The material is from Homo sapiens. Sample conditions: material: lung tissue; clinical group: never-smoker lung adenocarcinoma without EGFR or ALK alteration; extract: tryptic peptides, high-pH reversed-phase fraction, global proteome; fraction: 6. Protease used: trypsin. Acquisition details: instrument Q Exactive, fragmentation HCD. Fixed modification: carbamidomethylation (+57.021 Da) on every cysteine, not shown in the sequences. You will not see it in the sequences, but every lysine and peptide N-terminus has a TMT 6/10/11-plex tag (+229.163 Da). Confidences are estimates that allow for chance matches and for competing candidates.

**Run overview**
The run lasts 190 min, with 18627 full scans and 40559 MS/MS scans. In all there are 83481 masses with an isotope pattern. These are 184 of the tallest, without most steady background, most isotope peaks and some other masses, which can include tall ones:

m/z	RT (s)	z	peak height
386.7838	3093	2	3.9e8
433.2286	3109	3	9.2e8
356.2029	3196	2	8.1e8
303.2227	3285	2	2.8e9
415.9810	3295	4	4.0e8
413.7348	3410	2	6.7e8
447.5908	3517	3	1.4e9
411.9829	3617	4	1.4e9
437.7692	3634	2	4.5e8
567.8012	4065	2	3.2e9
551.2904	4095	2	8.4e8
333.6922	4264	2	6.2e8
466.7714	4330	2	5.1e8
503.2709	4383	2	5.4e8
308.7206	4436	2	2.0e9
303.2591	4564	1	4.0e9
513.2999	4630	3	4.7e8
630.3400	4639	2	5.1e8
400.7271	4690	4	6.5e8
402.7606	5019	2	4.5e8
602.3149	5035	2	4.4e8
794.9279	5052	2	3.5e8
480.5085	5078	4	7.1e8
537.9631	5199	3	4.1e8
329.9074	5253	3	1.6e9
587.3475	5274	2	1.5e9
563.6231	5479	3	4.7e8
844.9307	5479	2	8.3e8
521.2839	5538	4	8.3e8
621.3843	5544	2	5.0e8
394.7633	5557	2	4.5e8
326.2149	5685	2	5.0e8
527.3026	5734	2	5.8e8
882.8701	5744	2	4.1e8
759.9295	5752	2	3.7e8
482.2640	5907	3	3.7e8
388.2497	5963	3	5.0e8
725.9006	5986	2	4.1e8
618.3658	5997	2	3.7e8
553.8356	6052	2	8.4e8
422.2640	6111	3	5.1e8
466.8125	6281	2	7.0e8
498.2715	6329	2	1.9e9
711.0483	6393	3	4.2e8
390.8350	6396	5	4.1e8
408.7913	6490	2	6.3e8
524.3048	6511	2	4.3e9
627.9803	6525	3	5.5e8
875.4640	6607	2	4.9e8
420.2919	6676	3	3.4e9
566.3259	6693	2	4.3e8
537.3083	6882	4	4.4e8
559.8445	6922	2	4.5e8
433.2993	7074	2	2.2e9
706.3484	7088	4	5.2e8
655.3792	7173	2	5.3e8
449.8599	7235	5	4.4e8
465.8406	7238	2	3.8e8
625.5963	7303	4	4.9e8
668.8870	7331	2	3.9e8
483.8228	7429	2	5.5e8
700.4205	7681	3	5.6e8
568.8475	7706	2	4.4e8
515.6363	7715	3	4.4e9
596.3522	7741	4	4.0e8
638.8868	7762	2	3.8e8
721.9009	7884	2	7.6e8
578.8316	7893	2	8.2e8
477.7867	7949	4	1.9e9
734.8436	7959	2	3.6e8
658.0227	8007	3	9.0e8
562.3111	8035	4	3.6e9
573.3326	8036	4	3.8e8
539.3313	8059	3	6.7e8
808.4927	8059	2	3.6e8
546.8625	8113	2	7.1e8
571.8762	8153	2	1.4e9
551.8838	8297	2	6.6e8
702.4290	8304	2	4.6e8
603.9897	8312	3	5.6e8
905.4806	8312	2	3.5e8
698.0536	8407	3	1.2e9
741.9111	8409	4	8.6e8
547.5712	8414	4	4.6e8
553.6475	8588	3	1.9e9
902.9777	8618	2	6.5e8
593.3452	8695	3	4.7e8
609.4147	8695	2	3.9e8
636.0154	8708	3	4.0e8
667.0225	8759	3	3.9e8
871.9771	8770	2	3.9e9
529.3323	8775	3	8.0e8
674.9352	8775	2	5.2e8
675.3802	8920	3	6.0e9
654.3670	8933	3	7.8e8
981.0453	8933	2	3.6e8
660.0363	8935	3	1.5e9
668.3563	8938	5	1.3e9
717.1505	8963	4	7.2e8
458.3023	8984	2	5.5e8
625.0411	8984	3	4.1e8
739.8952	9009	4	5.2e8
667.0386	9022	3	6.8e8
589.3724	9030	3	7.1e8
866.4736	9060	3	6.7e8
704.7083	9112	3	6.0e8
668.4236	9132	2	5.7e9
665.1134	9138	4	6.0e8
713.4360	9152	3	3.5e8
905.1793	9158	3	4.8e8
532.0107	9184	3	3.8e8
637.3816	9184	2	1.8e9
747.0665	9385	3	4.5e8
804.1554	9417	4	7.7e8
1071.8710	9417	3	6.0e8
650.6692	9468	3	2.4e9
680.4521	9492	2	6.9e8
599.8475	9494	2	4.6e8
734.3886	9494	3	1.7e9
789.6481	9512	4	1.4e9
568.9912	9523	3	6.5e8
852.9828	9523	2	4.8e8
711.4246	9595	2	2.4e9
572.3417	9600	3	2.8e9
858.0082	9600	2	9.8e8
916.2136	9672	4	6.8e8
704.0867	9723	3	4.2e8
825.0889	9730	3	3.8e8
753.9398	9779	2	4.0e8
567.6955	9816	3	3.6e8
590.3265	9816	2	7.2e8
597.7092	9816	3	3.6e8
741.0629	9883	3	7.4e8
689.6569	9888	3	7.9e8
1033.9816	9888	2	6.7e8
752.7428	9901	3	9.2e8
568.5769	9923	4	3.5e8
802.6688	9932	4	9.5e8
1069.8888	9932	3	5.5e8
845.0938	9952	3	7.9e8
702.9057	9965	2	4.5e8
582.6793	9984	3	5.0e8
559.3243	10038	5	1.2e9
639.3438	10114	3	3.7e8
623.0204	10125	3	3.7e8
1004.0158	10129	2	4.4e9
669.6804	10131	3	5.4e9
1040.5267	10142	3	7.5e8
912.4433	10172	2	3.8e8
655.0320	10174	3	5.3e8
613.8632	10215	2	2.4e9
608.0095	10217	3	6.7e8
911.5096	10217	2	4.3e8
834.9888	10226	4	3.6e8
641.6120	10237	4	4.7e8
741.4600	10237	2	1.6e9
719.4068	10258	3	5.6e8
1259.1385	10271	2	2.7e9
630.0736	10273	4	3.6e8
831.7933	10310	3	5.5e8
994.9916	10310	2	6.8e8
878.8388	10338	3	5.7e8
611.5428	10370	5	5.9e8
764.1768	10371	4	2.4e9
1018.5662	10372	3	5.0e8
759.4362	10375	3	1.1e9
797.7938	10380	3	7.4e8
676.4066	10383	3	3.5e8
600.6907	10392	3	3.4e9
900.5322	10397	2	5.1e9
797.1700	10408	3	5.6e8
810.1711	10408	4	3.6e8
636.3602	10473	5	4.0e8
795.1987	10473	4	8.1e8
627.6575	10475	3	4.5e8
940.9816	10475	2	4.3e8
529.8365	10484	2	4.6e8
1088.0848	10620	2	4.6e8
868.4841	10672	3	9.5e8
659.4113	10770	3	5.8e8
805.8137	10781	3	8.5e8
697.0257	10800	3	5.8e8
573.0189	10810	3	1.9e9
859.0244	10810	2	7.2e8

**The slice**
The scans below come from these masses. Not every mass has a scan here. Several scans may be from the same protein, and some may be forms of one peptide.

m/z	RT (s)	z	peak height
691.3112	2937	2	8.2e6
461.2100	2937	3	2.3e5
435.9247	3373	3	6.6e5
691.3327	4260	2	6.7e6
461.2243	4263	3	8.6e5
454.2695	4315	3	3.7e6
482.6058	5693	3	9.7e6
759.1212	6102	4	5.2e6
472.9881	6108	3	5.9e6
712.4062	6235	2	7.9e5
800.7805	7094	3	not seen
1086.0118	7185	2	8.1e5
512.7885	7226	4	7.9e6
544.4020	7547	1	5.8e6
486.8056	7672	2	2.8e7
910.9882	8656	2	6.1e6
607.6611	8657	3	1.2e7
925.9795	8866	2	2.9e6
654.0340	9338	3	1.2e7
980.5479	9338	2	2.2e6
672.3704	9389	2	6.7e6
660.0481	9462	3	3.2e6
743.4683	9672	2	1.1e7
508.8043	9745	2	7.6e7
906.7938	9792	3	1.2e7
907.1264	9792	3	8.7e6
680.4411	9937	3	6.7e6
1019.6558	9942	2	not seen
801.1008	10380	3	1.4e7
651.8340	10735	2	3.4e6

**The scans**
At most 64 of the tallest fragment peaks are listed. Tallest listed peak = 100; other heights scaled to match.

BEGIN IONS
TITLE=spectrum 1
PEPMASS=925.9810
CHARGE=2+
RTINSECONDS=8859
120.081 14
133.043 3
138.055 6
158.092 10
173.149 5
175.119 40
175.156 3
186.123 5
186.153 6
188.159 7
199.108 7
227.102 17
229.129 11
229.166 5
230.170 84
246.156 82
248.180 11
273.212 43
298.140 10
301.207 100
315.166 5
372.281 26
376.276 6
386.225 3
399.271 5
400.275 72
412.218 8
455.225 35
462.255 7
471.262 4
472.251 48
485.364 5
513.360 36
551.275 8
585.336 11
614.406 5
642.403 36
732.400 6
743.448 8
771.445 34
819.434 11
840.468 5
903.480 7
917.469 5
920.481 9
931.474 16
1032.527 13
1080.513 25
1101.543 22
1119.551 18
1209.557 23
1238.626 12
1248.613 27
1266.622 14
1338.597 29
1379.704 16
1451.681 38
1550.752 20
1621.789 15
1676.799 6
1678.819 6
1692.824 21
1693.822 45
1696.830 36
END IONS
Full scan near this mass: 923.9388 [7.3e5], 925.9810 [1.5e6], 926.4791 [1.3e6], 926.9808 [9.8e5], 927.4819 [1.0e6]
Marked peaks:
120.081,F immonium
133.043,C(cam) immonium
158.092,y1-NH3
175.119,y1
199.108,internal PE-CO
227.102,internal PE
229.129,y2-NH3
230.170,tag ion
246.156,y2
273.212,a1
298.140,internal PEA
301.207,b1
372.281,a2
400.275,b2
455.225,y4-NH3
472.251,y4
485.364,a3
513.360,b3
585.336,y5
614.406,a4
642.403,b4
732.400,y6
743.448,a5
771.445,b5
819.434,y7
903.480,a6
917.469,precursor-NH3^2
920.481,y8
931.474,b6
1032.527,b7
1080.513,y9
1101.543,b8-H2O
1119.551,b8
1209.557,y10
1238.626,a9
1248.613,b9-H2O
1266.622,b9
1338.597,y11
1379.704,b10
1451.681,y12
1550.752,y13
ID: AVLEECTSFIPEAR
Certainty: 0.99

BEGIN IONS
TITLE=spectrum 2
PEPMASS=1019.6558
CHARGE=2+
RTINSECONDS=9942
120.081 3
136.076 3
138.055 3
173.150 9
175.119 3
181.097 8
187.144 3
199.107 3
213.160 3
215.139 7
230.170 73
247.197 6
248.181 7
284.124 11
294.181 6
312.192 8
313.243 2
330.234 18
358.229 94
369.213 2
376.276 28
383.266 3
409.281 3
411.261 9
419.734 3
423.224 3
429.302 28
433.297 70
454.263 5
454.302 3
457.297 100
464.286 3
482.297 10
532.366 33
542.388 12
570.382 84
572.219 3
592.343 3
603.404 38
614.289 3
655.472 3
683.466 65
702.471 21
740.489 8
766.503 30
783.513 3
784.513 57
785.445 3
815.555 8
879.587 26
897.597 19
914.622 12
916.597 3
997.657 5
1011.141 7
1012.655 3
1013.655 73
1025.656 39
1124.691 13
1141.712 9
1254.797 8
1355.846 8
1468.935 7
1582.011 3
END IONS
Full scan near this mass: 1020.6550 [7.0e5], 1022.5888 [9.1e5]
Marked peaks:
181.097,internal PT-H2O
187.144,internal LT-CO
199.107,internal PT
213.160,internal VI
215.139,internal LT
230.170,tag ion
294.181,internal PTL-H2O
312.192,internal PTL
330.234,a1
358.229,b1
376.276,y1
383.266,internal LVAV
411.261,internal PTLV
429.302,a2
433.297,y2
457.297,b2
482.297,internal PTLVA
532.366,y3
542.388,a3
570.382,b3
603.404,y4
655.472,a4
683.466,b4
702.471,y5
766.503,b5-H2O
784.513,b5
815.555,y6
879.587,b6-H2O
897.597,b6
916.597,y7
997.657,a7
1011.141,precursor-NH3^2
1013.655,y8
1025.656,b7
1124.691,y9-NH3
1141.712,y9
1254.797,y10
1355.846,y11
1468.935,y12
1582.011,y13
ID: QVILTLQPTLVAVGK
Certainty: 0.99

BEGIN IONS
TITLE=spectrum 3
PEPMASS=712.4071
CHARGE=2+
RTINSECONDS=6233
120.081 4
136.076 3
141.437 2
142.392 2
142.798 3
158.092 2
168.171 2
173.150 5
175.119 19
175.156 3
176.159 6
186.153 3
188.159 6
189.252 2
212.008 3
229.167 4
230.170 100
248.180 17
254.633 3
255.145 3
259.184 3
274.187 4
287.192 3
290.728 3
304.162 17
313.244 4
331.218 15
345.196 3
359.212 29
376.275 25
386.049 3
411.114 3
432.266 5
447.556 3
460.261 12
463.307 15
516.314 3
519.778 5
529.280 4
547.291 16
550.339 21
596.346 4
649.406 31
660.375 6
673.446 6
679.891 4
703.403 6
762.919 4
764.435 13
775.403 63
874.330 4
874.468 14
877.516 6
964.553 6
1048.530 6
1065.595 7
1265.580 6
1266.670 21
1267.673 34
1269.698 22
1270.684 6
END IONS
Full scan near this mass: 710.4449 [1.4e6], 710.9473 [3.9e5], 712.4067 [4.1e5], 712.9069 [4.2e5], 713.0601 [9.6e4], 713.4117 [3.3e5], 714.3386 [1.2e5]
Marked peaks:
230.170,tag ion
331.218,a1
359.212,b1
376.275,y1
432.266,a2
460.261,b2
463.307,y2
529.280,b3-H2O
547.291,b3
550.339,y3
649.406,y4
660.375,b4
703.403,precursor-H2O^2
764.435,y5
775.403,b5
874.468,b6
877.516,y6
964.553,y7
1048.530,b8
1065.595,y8
ID: ETSLDVSSK
Certainty: 0.99

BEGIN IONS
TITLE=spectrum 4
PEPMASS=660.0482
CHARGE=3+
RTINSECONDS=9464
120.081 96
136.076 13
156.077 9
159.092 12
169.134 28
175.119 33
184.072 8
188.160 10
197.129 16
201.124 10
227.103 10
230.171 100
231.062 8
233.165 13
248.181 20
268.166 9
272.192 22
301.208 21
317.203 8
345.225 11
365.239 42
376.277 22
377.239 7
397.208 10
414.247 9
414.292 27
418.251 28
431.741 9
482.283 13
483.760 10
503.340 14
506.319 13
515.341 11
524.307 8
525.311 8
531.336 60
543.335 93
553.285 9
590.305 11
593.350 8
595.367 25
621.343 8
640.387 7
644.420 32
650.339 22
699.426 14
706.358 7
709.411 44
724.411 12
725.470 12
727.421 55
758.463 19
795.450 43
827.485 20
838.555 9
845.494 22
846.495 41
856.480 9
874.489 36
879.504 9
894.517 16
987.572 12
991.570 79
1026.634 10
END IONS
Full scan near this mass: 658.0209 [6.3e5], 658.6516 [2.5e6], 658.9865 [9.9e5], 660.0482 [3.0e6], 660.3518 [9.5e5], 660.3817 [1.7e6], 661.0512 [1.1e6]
Marked peaks:
120.081,F immonium
169.134,internal PV-CO
175.119,y1
197.129,internal PV
227.103,internal EP
230.171,tag ion
268.166,internal PVA
301.208,b1
345.225,y3
397.208,internal PVAE
414.292,b2
482.283,y4
515.341,a3
543.335,b3
595.367,y5
640.387,b4
699.426,a5
709.411,b5-H2O
724.411,y6
727.421,b5
795.450,y7
846.495,a6
856.480,b6-H2O
874.489,b6
894.517,y8
987.572,b7
991.570,y9
ID: ALEPSFLPVAELHGLR
Certainty: 0.99

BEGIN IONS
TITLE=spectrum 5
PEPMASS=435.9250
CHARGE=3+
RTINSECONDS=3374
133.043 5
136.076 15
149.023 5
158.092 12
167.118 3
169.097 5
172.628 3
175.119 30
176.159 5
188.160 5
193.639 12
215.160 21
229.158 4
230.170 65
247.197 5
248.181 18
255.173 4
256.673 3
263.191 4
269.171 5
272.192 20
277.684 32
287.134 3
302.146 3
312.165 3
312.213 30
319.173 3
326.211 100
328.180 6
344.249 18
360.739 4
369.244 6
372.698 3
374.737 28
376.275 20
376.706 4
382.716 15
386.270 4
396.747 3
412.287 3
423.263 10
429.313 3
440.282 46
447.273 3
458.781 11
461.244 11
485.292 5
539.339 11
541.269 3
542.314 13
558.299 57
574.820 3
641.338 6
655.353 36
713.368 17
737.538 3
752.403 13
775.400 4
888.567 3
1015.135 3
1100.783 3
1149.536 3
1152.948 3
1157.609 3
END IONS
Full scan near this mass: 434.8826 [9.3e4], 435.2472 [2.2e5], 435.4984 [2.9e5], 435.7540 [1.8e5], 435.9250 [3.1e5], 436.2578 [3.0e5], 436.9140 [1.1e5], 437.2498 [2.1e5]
Marked peaks:
158.092,y1-NH3
169.097,internal AP
175.119,y1
193.639,b1^2
229.158,b2^2
230.170,tag ion
269.171,b3-NH3^2
277.684,b3^2
287.134,internal AAGS
302.146,y3-NH3
319.173,y3
326.211,b4^2
328.180,y7^2
374.737,b5^2
376.706,y8^2
386.270,b1
423.263,b6^2
429.313,a2
440.282,b2-NH3
458.781,b7^2
461.244,y5
485.292,b8-H2O^2
541.269,y6-NH3
558.299,y6
655.353,y7
752.403,y8
ID: RAPPPPAAGSR
Certainty: 0.99

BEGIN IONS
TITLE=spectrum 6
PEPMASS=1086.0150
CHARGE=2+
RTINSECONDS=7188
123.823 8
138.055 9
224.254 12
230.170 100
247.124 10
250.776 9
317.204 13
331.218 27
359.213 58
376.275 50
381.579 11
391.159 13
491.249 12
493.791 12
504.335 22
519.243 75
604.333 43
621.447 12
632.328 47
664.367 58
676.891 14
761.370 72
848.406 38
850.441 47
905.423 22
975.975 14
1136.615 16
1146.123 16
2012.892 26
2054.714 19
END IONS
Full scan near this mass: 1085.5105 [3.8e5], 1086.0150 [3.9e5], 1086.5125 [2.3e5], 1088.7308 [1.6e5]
Marked peaks:
230.170,tag ion
331.218,a1
359.213,b1
376.275,y1
491.249,a2
504.335,y2
519.243,b2
604.333,a3
632.328,b3
664.367,y3
761.370,b4
848.406,b5
850.441,y4
905.423,b6
ID: ECIESGPGCTWCQK with an M+1 precursor
Certainty: 0.99

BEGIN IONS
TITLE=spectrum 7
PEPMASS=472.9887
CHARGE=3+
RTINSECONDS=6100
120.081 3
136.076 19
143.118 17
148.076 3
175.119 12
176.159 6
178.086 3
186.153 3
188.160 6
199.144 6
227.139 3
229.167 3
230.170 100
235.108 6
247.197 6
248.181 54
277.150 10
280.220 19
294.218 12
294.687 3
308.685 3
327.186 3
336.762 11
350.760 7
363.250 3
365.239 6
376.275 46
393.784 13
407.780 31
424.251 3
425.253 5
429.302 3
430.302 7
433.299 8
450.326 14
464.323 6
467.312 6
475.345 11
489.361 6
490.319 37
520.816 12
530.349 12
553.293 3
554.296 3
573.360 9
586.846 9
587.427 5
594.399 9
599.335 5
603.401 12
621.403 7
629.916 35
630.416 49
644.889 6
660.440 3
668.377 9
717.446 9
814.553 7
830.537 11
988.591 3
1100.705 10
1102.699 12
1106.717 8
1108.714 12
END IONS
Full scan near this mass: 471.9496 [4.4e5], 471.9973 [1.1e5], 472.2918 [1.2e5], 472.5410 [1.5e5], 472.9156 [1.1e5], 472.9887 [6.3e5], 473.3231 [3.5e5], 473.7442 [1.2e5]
Marked peaks:
230.170,tag ion
294.218,b1^2
350.760,b2^2
376.275,y1
407.780,b3^2
433.299,y2
464.323,b4^2
467.312,precursor-NH3^3
490.319,y3
587.427,b1
603.401,y4
717.446,y5
814.553,b3
830.537,y6
ID: KLNIGGK
Certainty: 0.99

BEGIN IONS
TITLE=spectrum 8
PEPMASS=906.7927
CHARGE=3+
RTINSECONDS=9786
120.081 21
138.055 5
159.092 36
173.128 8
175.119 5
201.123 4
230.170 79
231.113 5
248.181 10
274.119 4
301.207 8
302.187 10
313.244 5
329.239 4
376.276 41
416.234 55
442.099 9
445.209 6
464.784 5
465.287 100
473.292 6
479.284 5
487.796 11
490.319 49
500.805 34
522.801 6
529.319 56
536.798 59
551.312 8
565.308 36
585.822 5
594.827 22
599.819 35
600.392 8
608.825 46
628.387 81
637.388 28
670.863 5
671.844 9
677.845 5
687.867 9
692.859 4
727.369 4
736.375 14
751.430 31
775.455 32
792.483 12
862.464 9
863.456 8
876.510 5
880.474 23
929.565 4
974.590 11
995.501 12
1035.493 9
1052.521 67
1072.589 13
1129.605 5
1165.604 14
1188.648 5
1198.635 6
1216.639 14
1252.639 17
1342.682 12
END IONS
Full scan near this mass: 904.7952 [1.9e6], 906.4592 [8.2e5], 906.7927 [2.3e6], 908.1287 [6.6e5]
Marked peaks:
120.081,F immonium
159.092,W immonium
173.128,internal SI-CO
201.123,internal SI
230.170,tag ion
274.119,internal SW
301.207,b1
376.276,y1
416.234,b2
473.292,y2-NH3
490.319,y2
529.319,b3
600.392,a4
628.387,b4
637.388,y3
751.430,y4
775.455,b5
862.464,y5-H2O
880.474,y5
995.501,y6
1035.493,y7-NH3
1052.521,y7
1072.589,b8-CH4SO
1129.605,b9-CH4SO
1165.604,y8
1216.639,b10-CH4SO
1252.639,y9
ID: ADLVFM[Oxidation]VDGSWSIGDENFNK
Certainty: 0.90

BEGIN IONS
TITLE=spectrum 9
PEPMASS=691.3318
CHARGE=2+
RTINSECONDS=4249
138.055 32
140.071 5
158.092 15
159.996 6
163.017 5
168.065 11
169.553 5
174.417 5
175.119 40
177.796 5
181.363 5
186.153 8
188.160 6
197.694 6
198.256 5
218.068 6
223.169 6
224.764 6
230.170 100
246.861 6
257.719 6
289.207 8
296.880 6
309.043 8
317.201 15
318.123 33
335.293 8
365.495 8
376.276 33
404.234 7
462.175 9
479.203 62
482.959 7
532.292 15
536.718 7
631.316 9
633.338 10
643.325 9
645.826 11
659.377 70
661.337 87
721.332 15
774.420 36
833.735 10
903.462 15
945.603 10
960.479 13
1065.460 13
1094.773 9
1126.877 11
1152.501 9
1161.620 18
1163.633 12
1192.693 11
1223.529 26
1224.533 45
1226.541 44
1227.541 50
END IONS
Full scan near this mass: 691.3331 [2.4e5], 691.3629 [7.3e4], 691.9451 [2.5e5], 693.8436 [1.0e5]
Marked peaks:
158.092,y1-NH3
175.119,y1
230.170,tag ion
289.207,a1
317.201,b1
318.123,y2-NH3
404.234,b2
462.175,y4-NH3
479.203,y4
532.292,b3
633.338,a4
643.325,b4-H2O
661.337,b4
721.332,y6
774.420,b5
903.462,b6
960.479,b7
1065.460,y9
ID: SSQELEGSCR
Certainty: 0.99

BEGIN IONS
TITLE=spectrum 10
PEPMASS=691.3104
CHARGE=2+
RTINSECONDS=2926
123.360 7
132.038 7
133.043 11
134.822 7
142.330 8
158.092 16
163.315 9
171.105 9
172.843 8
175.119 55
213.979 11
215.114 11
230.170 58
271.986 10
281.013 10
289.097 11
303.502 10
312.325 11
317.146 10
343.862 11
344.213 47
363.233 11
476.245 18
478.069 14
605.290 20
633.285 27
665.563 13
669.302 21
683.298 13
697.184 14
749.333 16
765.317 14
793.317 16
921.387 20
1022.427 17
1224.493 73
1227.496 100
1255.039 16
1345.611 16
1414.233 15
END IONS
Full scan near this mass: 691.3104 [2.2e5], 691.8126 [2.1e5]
Marked peaks:
133.043,C(cam) immonium
158.092,y1-NH3
175.119,y1
215.114,y2-NH3
230.170,tag ion
344.213,b1
476.245,a2
605.290,a3
633.285,b3
749.333,y6
765.317,a4
793.317,b4
921.387,b5
1022.427,b6
ID: NCECQTQGR
Certainty: 0.99

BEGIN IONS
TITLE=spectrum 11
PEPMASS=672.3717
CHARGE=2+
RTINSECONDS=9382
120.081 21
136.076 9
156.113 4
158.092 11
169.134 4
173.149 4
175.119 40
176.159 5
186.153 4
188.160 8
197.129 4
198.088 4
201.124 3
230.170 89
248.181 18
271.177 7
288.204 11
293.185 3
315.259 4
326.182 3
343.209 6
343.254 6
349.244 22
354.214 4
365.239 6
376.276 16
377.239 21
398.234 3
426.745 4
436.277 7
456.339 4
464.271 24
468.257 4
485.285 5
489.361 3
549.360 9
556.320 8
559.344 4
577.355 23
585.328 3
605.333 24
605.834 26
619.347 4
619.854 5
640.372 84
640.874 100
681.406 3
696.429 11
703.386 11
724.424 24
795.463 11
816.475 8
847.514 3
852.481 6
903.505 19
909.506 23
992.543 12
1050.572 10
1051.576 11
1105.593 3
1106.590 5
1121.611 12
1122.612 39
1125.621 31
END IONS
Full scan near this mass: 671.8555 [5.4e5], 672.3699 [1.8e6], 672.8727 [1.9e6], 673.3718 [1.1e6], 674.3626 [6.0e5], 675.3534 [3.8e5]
Marked peaks:
120.081,F immonium
158.092,y1-NH3
175.119,y1
230.170,tag ion
271.177,y2-NH3
288.204,y2
349.244,a1
377.239,b1
436.277,a2
464.271,b2
485.285,y5-CH4SO
549.360,a3
556.320,y6-CH4SO
559.344,b3-H2O
577.355,b3
640.372,precursor-CH4SO^2
640.874,precursor-CH4SO^2 iso1
696.429,a4
703.386,y7-CH4SO
724.424,b4
795.463,b5
816.475,y8-CH4SO
852.481,b6
903.505,y9-CH4SO
909.506,b7
992.543,b8-CH4SO
ID: FSLFAGGM[Oxidation]LR
Certainty: 0.99

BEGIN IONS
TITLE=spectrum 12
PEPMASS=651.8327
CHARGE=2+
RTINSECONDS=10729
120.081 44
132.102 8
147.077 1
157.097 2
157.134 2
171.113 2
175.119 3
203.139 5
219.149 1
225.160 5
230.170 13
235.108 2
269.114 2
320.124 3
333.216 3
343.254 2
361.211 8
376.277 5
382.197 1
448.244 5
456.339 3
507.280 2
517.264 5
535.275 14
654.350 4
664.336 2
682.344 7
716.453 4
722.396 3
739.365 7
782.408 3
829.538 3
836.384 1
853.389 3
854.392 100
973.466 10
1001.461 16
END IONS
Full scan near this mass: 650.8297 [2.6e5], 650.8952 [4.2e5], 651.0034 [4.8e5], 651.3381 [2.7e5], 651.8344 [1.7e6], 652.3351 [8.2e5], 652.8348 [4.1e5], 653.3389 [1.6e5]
Marked peaks:
120.081,F immonium
132.102,y1
171.113,internal VA
203.139,y2
230.170,tag ion
235.108,internal SF
320.124,internal FGD
333.216,a1
361.211,b1
448.244,b2
507.280,a3
517.264,b3-H2O
535.275,b3
654.350,a4
664.336,b4-H2O
682.344,b4
739.365,b5
836.384,b6-H2O
854.392,b6
973.466,a7
1001.461,b7
ID: MSSFGDFVAL
Certainty: 0.99

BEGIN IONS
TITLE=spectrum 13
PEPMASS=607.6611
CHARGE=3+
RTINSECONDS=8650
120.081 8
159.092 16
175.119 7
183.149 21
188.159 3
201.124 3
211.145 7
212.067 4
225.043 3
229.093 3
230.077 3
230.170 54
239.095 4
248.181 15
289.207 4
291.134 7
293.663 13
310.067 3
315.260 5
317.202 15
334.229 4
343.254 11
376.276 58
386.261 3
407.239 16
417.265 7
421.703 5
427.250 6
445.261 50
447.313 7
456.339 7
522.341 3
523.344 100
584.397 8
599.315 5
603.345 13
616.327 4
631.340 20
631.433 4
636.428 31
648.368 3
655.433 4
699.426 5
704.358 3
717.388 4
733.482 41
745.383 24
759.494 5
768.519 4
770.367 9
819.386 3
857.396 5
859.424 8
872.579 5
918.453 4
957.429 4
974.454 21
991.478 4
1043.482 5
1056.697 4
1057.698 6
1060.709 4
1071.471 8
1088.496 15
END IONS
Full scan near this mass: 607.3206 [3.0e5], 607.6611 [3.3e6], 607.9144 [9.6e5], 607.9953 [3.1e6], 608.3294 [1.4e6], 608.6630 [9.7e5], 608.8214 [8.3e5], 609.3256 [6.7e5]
Marked peaks:
120.081,F immonium
159.092,W immonium
183.149,internal PL-CO
211.145,internal PL
229.093,internal NN
230.077,internal ND
230.170,tag ion
289.207,a1
317.202,b1
376.276,y1
417.265,a2
427.250,b2-H2O
445.261,b2
523.344,y2
603.345,a3
631.340,b3
636.428,y3
717.388,a4
733.482,y4
745.383,b4
859.424,b5
957.429,b6-NH3
974.454,b6
1071.471,b7-NH3
1088.496,b7
ID: SQWNNDNPLFK
Certainty: 0.99
Further peaks fit a co-eluting peptide: LLQAIAK, 2+, precursor 607.92. Ions: y2 447.313, b2 456.339, b3 584.397, y4 631.433, b4 655.433, y5 759.494, b5 768.519, y6 872.579

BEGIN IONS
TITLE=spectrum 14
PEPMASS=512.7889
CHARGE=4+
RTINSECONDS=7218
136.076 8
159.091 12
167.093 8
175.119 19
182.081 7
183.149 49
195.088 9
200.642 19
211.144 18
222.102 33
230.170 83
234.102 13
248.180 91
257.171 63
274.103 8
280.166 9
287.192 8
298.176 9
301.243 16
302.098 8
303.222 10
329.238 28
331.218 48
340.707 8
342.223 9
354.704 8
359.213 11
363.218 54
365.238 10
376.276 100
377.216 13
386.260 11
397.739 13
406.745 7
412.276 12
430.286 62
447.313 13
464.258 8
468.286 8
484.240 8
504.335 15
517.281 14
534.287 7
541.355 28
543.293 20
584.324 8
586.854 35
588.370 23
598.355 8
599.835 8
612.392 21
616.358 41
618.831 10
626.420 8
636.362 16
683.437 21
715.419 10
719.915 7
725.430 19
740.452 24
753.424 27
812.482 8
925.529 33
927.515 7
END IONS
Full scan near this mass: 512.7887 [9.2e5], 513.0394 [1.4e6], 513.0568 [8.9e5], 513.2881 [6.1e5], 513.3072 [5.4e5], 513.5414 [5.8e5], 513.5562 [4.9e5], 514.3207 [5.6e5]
Marked peaks:
159.091,W immonium
230.170,tag ion
257.171,y2^2
274.103,internal SAD
280.166,internal PLS-H2O
298.176,internal PLS
301.243,a1
302.098,internal DEG
329.238,b1
342.223,y4^2
376.276,y1
377.216,b4^2
397.739,y5-H2O^2
406.745,y5^2
412.276,b2-H2O
430.286,b2
464.258,y6^2
484.240,internal PLSAD
534.287,y8-H2O^2
543.293,y8^2
588.370,a3
598.355,b3-H2O
599.835,y9^2
618.831,b9^2
626.420,y3
683.437,y4
725.430,a4
753.424,b4
812.482,y5
927.515,y6
ID: VTWHPLSADEGLHK
Certainty: 0.99

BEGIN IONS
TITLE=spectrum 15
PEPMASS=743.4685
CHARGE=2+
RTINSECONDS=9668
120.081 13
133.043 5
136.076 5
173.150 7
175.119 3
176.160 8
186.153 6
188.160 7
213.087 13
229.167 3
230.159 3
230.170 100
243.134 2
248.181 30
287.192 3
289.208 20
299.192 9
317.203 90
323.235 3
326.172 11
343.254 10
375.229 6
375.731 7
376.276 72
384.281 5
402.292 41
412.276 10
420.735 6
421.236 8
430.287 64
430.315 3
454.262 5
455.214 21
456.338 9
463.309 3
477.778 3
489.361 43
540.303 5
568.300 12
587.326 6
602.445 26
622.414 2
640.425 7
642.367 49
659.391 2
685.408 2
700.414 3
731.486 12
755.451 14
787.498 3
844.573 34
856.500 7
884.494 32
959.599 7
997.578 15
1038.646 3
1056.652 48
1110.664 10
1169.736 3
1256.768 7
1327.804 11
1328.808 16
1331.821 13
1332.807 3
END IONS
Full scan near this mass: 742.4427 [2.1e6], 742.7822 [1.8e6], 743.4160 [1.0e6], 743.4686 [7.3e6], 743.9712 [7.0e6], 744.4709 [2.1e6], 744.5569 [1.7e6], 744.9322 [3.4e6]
Marked peaks:
213.087,internal PD
230.170,tag ion
243.134,internal LE
289.208,a1
317.203,b1
326.172,internal LPD
376.276,y1
402.292,a2
412.276,b2-H2O
430.287,b2
455.214,internal PDLE
489.361,y2
568.300,internal PDLEI
602.445,y3
642.367,b4
731.486,y4
755.451,b5
844.573,y5
856.500,a6
884.494,b6
959.599,y6
997.578,b7
1038.646,y7-H2O
1056.652,y7
1110.664,b8
1169.736,y8
ID: SLPDLEILK
Certainty: 0.99

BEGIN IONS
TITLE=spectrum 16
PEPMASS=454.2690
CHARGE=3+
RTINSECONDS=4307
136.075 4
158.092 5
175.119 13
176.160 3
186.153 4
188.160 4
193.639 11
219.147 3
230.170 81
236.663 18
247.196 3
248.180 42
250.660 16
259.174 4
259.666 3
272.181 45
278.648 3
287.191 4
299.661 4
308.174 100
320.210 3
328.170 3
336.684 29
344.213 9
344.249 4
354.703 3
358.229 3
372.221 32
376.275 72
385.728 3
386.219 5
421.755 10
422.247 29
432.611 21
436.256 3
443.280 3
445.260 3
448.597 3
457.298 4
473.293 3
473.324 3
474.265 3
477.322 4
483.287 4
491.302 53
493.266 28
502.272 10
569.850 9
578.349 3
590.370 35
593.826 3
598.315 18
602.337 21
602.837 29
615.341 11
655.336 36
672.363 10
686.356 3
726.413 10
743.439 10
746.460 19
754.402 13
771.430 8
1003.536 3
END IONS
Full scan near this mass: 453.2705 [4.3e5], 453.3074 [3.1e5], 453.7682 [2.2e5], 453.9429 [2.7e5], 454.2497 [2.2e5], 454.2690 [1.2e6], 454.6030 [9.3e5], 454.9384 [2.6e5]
Marked peaks:
193.639,b1^2
230.170,tag ion
250.660,b2^2
299.661,b3-NH3^2
308.174,b3^2
328.170,b4-NH3^2
336.684,b4^2
376.275,y1
386.219,b5^2
448.597,precursor-NH3^3
473.293,y2-H2O
483.287,b2-NH3
491.302,y2
493.266,b7^2
590.370,y3
598.315,b3-NH3
615.341,b3
655.336,b4-NH3
672.363,b4
743.439,a5
746.460,y5
754.402,b5-NH3
771.430,b5
ID: RNN[Deamidated]GVVDK
Certainty: 0.99

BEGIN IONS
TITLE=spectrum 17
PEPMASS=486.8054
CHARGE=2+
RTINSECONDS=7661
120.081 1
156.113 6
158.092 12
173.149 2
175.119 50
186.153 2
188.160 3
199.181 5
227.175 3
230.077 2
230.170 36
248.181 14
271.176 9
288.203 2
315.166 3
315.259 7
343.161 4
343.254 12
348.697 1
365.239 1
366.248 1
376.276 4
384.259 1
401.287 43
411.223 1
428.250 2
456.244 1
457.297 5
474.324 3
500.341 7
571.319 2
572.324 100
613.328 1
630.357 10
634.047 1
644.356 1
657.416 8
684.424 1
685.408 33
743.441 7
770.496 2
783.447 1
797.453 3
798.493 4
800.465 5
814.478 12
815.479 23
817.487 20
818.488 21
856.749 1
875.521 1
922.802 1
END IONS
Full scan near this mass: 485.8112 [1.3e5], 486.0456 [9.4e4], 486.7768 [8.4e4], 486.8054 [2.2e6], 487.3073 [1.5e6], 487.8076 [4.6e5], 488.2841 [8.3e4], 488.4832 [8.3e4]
Marked peaks:
158.092,y1-NH3
175.119,y1
199.181,internal LL-CO
227.175,internal LL
230.077,internal GGD
230.170,tag ion
271.176,y2-NH3
288.203,y2
315.259,a1
343.161,internal GGDL
343.254,b1
384.259,y3-NH3
401.287,y3
457.297,b3
572.324,b4
613.328,y6-NH3
630.357,y6
657.416,a5
685.408,b5
770.496,a6
798.493,b6
ID: LGGDLLR
Certainty: 0.95

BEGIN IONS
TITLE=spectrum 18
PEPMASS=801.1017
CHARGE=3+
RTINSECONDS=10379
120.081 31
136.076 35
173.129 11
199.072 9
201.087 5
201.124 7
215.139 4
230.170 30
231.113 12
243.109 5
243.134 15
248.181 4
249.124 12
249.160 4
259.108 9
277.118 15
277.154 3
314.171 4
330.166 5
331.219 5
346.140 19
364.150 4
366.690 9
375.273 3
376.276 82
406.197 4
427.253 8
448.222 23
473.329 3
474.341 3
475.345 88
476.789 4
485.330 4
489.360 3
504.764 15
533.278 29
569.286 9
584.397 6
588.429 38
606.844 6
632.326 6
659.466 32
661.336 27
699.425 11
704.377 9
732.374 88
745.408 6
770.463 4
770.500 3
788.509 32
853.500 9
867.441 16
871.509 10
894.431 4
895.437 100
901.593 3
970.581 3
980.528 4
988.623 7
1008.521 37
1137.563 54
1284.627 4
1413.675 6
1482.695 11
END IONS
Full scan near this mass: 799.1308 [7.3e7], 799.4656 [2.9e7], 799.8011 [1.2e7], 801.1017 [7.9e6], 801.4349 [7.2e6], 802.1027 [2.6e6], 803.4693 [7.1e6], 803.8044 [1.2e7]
Marked peaks:
120.081,F immonium
136.076,Y immonium
173.129,internal SI-CO
201.087,internal EA
201.124,internal SI
215.139,internal IE-CO
230.170,tag ion
243.134,internal IE
249.124,internal EF-CO
249.160,internal YI-CO
259.108,internal EF-H2O
277.118,internal EF
277.154,internal YI
314.171,internal IEA
330.166,internal ESI
331.219,b1
346.140,internal FES-H2O
364.150,internal FES
376.276,y1
406.197,internal YIE
427.253,internal IEAI
475.345,y2
533.278,b3
588.429,y3
659.466,y4
661.336,b4
704.377,a5
732.374,b5
770.500,y5-H2O
788.509,y5
867.441,a6
895.437,b6
901.593,y6
980.528,a7
988.623,y7
1008.521,b7
1137.563,b8
1284.627,b9
1413.675,b10
1482.695,b11-H2O
ID: TSDQAYIEFESIEAIVK
Certainty: 0.99

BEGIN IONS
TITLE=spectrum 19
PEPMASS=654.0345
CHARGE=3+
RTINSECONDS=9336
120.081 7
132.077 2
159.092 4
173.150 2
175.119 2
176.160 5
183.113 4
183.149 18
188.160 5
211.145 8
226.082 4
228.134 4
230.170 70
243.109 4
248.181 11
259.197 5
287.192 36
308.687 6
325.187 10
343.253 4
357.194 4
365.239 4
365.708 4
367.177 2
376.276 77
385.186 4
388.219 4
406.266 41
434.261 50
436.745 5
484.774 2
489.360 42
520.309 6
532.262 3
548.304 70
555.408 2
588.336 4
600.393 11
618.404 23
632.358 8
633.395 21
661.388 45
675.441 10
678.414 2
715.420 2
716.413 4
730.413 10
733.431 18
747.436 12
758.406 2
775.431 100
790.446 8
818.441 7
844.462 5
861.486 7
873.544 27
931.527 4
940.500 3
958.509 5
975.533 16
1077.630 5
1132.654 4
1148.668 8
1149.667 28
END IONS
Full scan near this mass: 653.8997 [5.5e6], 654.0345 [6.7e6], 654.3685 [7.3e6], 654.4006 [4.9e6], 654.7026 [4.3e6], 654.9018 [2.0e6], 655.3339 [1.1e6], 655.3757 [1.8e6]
Marked peaks:
120.081,F immonium
183.149,internal PL-CO
211.145,internal PL
228.134,internal NL
230.170,tag ion
243.109,internal NQ
259.197,a1
287.192,b1
325.187,internal LNP
376.276,y1
406.266,a2
434.261,b2
489.360,y2
520.309,a3
548.304,b3
600.393,y3-H2O
618.404,y3
633.395,a4
661.388,b4
715.420,y4-H2O
733.431,y4
747.436,a5
758.406,b5-NH3
775.431,b5
844.462,y5-NH3
861.486,y5
958.509,y6-NH3
975.533,y6
ID: GFNLNPLNQDELK
Certainty: 0.99
Further peaks fit a co-eluting peptide: GFPTWLK, 2+, precursor 653.90. Ions: b4 632.358, y3 675.441, b5 818.441, y5 873.544, b6 931.527

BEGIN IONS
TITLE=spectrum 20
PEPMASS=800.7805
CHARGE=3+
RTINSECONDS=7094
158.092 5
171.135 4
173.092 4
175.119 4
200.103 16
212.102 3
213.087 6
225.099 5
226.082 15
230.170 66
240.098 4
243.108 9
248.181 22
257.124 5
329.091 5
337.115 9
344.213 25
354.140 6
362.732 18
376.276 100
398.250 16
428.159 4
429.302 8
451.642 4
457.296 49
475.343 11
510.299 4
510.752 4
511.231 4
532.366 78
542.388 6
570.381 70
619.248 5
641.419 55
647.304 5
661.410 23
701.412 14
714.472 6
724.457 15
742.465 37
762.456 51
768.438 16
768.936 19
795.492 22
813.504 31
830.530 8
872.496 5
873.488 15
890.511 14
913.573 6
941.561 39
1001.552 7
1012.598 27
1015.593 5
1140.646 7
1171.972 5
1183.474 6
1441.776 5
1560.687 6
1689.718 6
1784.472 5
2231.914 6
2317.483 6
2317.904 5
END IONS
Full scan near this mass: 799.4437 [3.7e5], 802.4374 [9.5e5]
Marked peaks:
173.092,internal AT
200.103,internal AQ
230.170,tag ion
243.108,internal QN
257.124,internal QQ
344.213,b1
376.276,y1
429.302,a2
457.296,b2
475.343,y2
532.366,y3
542.388,a3
570.381,b3
641.419,b4
661.410,y4
714.472,a5
724.457,b5-H2O
742.465,b5
762.456,y5
795.492,b6-H2O
813.504,b6
872.496,y6-H2O
873.488,y6-NH3
890.511,y6
941.561,b7
1001.552,y7-NH3
1012.598,b8
1140.646,b9
ID: NLIATAQAQNQQQTEGVK
Certainty: 0.99

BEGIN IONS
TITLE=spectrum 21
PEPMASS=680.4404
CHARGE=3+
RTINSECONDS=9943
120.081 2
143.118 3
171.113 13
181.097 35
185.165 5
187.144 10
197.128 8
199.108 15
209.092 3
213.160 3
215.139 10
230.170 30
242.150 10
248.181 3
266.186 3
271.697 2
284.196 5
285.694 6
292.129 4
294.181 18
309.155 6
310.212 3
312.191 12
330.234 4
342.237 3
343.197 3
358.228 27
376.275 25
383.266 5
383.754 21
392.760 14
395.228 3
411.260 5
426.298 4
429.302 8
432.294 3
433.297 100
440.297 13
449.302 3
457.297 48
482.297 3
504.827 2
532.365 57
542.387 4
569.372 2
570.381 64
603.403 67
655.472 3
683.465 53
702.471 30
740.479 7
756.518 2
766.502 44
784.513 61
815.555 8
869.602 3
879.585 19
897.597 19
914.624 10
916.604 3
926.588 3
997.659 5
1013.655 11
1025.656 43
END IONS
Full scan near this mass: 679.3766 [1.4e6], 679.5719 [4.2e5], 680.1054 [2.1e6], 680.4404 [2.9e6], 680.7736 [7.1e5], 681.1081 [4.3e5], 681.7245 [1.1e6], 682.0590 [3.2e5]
Marked peaks:
143.118,internal VA-CO
171.113,internal VA
181.097,internal PT-H2O
185.165,internal VI-CO
187.144,internal LT-CO
197.128,internal LT-H2O
199.108,internal PT
213.160,internal VI
215.139,internal LT
230.170,tag ion
242.150,internal LQ
284.196,internal LVA
294.181,internal PTL-H2O
312.191,internal PTL
330.234,a1
343.197,internal TLQ
358.228,b1
376.275,y1
383.266,internal LVAV
411.260,internal PTLV
429.302,a2
433.297,y2
457.297,b2
482.297,internal PTLVA
532.365,y3
542.387,a3
570.381,b3
603.403,y4
655.472,a4
683.465,b4
702.471,y5
756.518,a5
766.502,b5-H2O
784.513,b5
815.555,y6
869.602,a6
879.585,b6-H2O
897.597,b6
916.604,y7
997.659,a7
1013.655,y8
1025.656,b7
ID: QVILTLQPTLVAVGK with an M+1 precursor
Certainty: 0.99

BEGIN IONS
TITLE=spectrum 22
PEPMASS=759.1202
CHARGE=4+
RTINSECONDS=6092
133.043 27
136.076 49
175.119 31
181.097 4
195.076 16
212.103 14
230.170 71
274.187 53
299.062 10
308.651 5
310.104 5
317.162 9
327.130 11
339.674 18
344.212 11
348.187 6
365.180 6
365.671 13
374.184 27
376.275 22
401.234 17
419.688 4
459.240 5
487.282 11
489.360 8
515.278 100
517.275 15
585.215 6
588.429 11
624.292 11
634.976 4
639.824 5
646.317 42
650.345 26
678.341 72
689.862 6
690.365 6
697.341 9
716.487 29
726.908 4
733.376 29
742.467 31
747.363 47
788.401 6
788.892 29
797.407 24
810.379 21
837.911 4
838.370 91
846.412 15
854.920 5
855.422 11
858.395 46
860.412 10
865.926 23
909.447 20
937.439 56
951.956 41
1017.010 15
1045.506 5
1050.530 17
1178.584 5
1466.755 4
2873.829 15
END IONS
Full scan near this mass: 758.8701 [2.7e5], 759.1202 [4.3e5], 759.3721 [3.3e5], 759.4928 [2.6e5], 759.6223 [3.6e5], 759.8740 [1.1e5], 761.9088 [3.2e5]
Marked peaks:
133.043,C(cam) immonium
136.076,Y immonium
175.119,y1
230.170,tag ion
274.187,y2
344.212,b1
401.234,b2
487.282,a3
515.278,b3
517.275,y4
585.215,internal PDENE
646.317,y5
650.345,a4
678.341,b4
689.862,y9^2
690.365,y9^2 iso1
733.376,y10^2
788.401,y11-H2O^2
788.892,y11-NH3^2
797.407,y11^2
810.379,a5
838.370,b5
846.412,y12-NH3^2
854.920,y12^2
858.395,y7
909.447,a6
937.439,b6
1050.530,b7
1178.584,b8
ID: NGNYCVLQM[Oxidation]DQSYKPDENEVR
Certainty: 0.99

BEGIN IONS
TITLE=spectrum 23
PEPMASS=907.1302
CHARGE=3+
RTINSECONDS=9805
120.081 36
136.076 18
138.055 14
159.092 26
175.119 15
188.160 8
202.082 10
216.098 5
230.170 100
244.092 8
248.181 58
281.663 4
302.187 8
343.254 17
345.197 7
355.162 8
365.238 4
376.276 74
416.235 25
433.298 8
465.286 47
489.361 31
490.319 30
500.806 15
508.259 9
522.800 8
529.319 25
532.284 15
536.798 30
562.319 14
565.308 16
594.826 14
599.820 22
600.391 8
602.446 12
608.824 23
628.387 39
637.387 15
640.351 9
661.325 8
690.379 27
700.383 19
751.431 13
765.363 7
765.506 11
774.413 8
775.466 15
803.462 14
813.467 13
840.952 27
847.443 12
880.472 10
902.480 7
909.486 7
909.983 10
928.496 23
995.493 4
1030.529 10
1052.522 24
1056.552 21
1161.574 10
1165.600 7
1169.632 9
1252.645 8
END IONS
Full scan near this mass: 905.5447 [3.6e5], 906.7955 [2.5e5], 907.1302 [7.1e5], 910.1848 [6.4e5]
Marked peaks:
120.081,F immonium
159.092,W immonium
230.170,tag ion
376.276,y1
416.235,b2
490.319,y2
529.319,b3
600.391,a4
628.387,b4
637.387,y3
751.431,y4
880.472,y5
995.493,y6
1052.522,y7
1165.600,y8
1252.645,y9
ID: ADLVFM[Oxidation]VDGSWSIGDENFNK with an M+1 precursor
Certainty: 0.80
Next best: ADLVFMVDGSW[Oxidation]SIGDENFNK with an M+1 precursor [0.05]

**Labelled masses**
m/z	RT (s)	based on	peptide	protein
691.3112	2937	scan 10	NCECQTQGR	ITGB2
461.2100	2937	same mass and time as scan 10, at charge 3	NCECQTQGR	ITGB2
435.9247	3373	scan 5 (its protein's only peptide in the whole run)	RAPPPPAAGSR	TMEM238 (rests on one peptide)
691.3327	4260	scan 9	SSQELEGSCR	ITGB2
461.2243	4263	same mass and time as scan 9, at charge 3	SSQELEGSCR	ITGB2
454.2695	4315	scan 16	RNN[Deamidated]GVVDK	ATIC
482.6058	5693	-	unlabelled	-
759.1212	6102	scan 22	NGNYCVLQM[Oxidation]DQSYKPDENEVR	ATIC
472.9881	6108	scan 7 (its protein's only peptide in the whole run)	KLNIGGK	RAB21 (rests on one peptide)
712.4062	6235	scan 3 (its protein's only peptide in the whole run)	ETSLDVSSK	MAP1A (rests on one peptide)
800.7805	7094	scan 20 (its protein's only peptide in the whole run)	NLIATAQAQNQQQTEGVK	SUPT7L (rests on one peptide)
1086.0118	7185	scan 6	ECIESGPGCTWCQK with an M+1 precursor	ITGB2
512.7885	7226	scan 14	VTWHPLSADEGLHK	COL14A1
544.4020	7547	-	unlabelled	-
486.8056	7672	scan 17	LGGDLLR	ITGB2
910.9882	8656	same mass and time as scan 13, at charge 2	SQWNNDNPLFK	ITGB2
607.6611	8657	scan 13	SQWNNDNPLFK	ITGB2
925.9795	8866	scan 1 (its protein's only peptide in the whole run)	AVLEECTSFIPEAR	CMPK2 (rests on one peptide)
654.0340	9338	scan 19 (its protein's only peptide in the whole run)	GFNLNPLNQDELK	PDRG1 (rests on one peptide)
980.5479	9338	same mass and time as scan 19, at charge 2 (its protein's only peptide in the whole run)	GFNLNPLNQDELK	PDRG1 (rests on one peptide)
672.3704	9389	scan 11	FSLFAGGM[Oxidation]LR	TMED9
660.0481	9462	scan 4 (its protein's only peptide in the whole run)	ALEPSFLPVAELHGLR	GSE1 (rests on one peptide)
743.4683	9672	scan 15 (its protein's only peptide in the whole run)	SLPDLEILK	FBXO4 (rests on one peptide)
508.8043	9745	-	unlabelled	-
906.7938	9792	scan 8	ADLVFM[Oxidation]VDGSWSIGDENFNK	COL14A1
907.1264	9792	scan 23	ADLVFM[Oxidation]VDGSWSIGDENFNK with an M+1 precursor (site uncertain)	COL14A1
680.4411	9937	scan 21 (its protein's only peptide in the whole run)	QVILTLQPTLVAVGK with an M+1 precursor	ICAM2 (rests on one peptide)
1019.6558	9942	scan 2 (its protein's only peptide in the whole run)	QVILTLQPTLVAVGK	ICAM2 (rests on one peptide)
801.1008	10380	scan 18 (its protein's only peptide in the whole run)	TSDQAYIEFESIEAIVK	INPPL1 (rests on one peptide)
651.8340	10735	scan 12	MSSFGDFVAL	ATIC

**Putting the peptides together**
- Scans 6, 9, 10, 13 and 17: 5 peptides of Integrin beta-2 (ITGB2, P05107). These scans cover residues 35-48, 149-155, 480-498 and 745-755 of its 769 residues.
- Scans 8, 14 and 23: 2 peptides of Collagen alpha-1(XIV) chain (COL14A1, Q05707). These scans cover residues 642-655 and 1031-1050 of its 1796 residues.
- Scans 12, 16 and 22: 3 peptides of Bifunctional purine biosynthesis protein ATIC (ATIC, P31939). These scans cover residues 312-321, 359-379 and 390-397 of its 592 residues.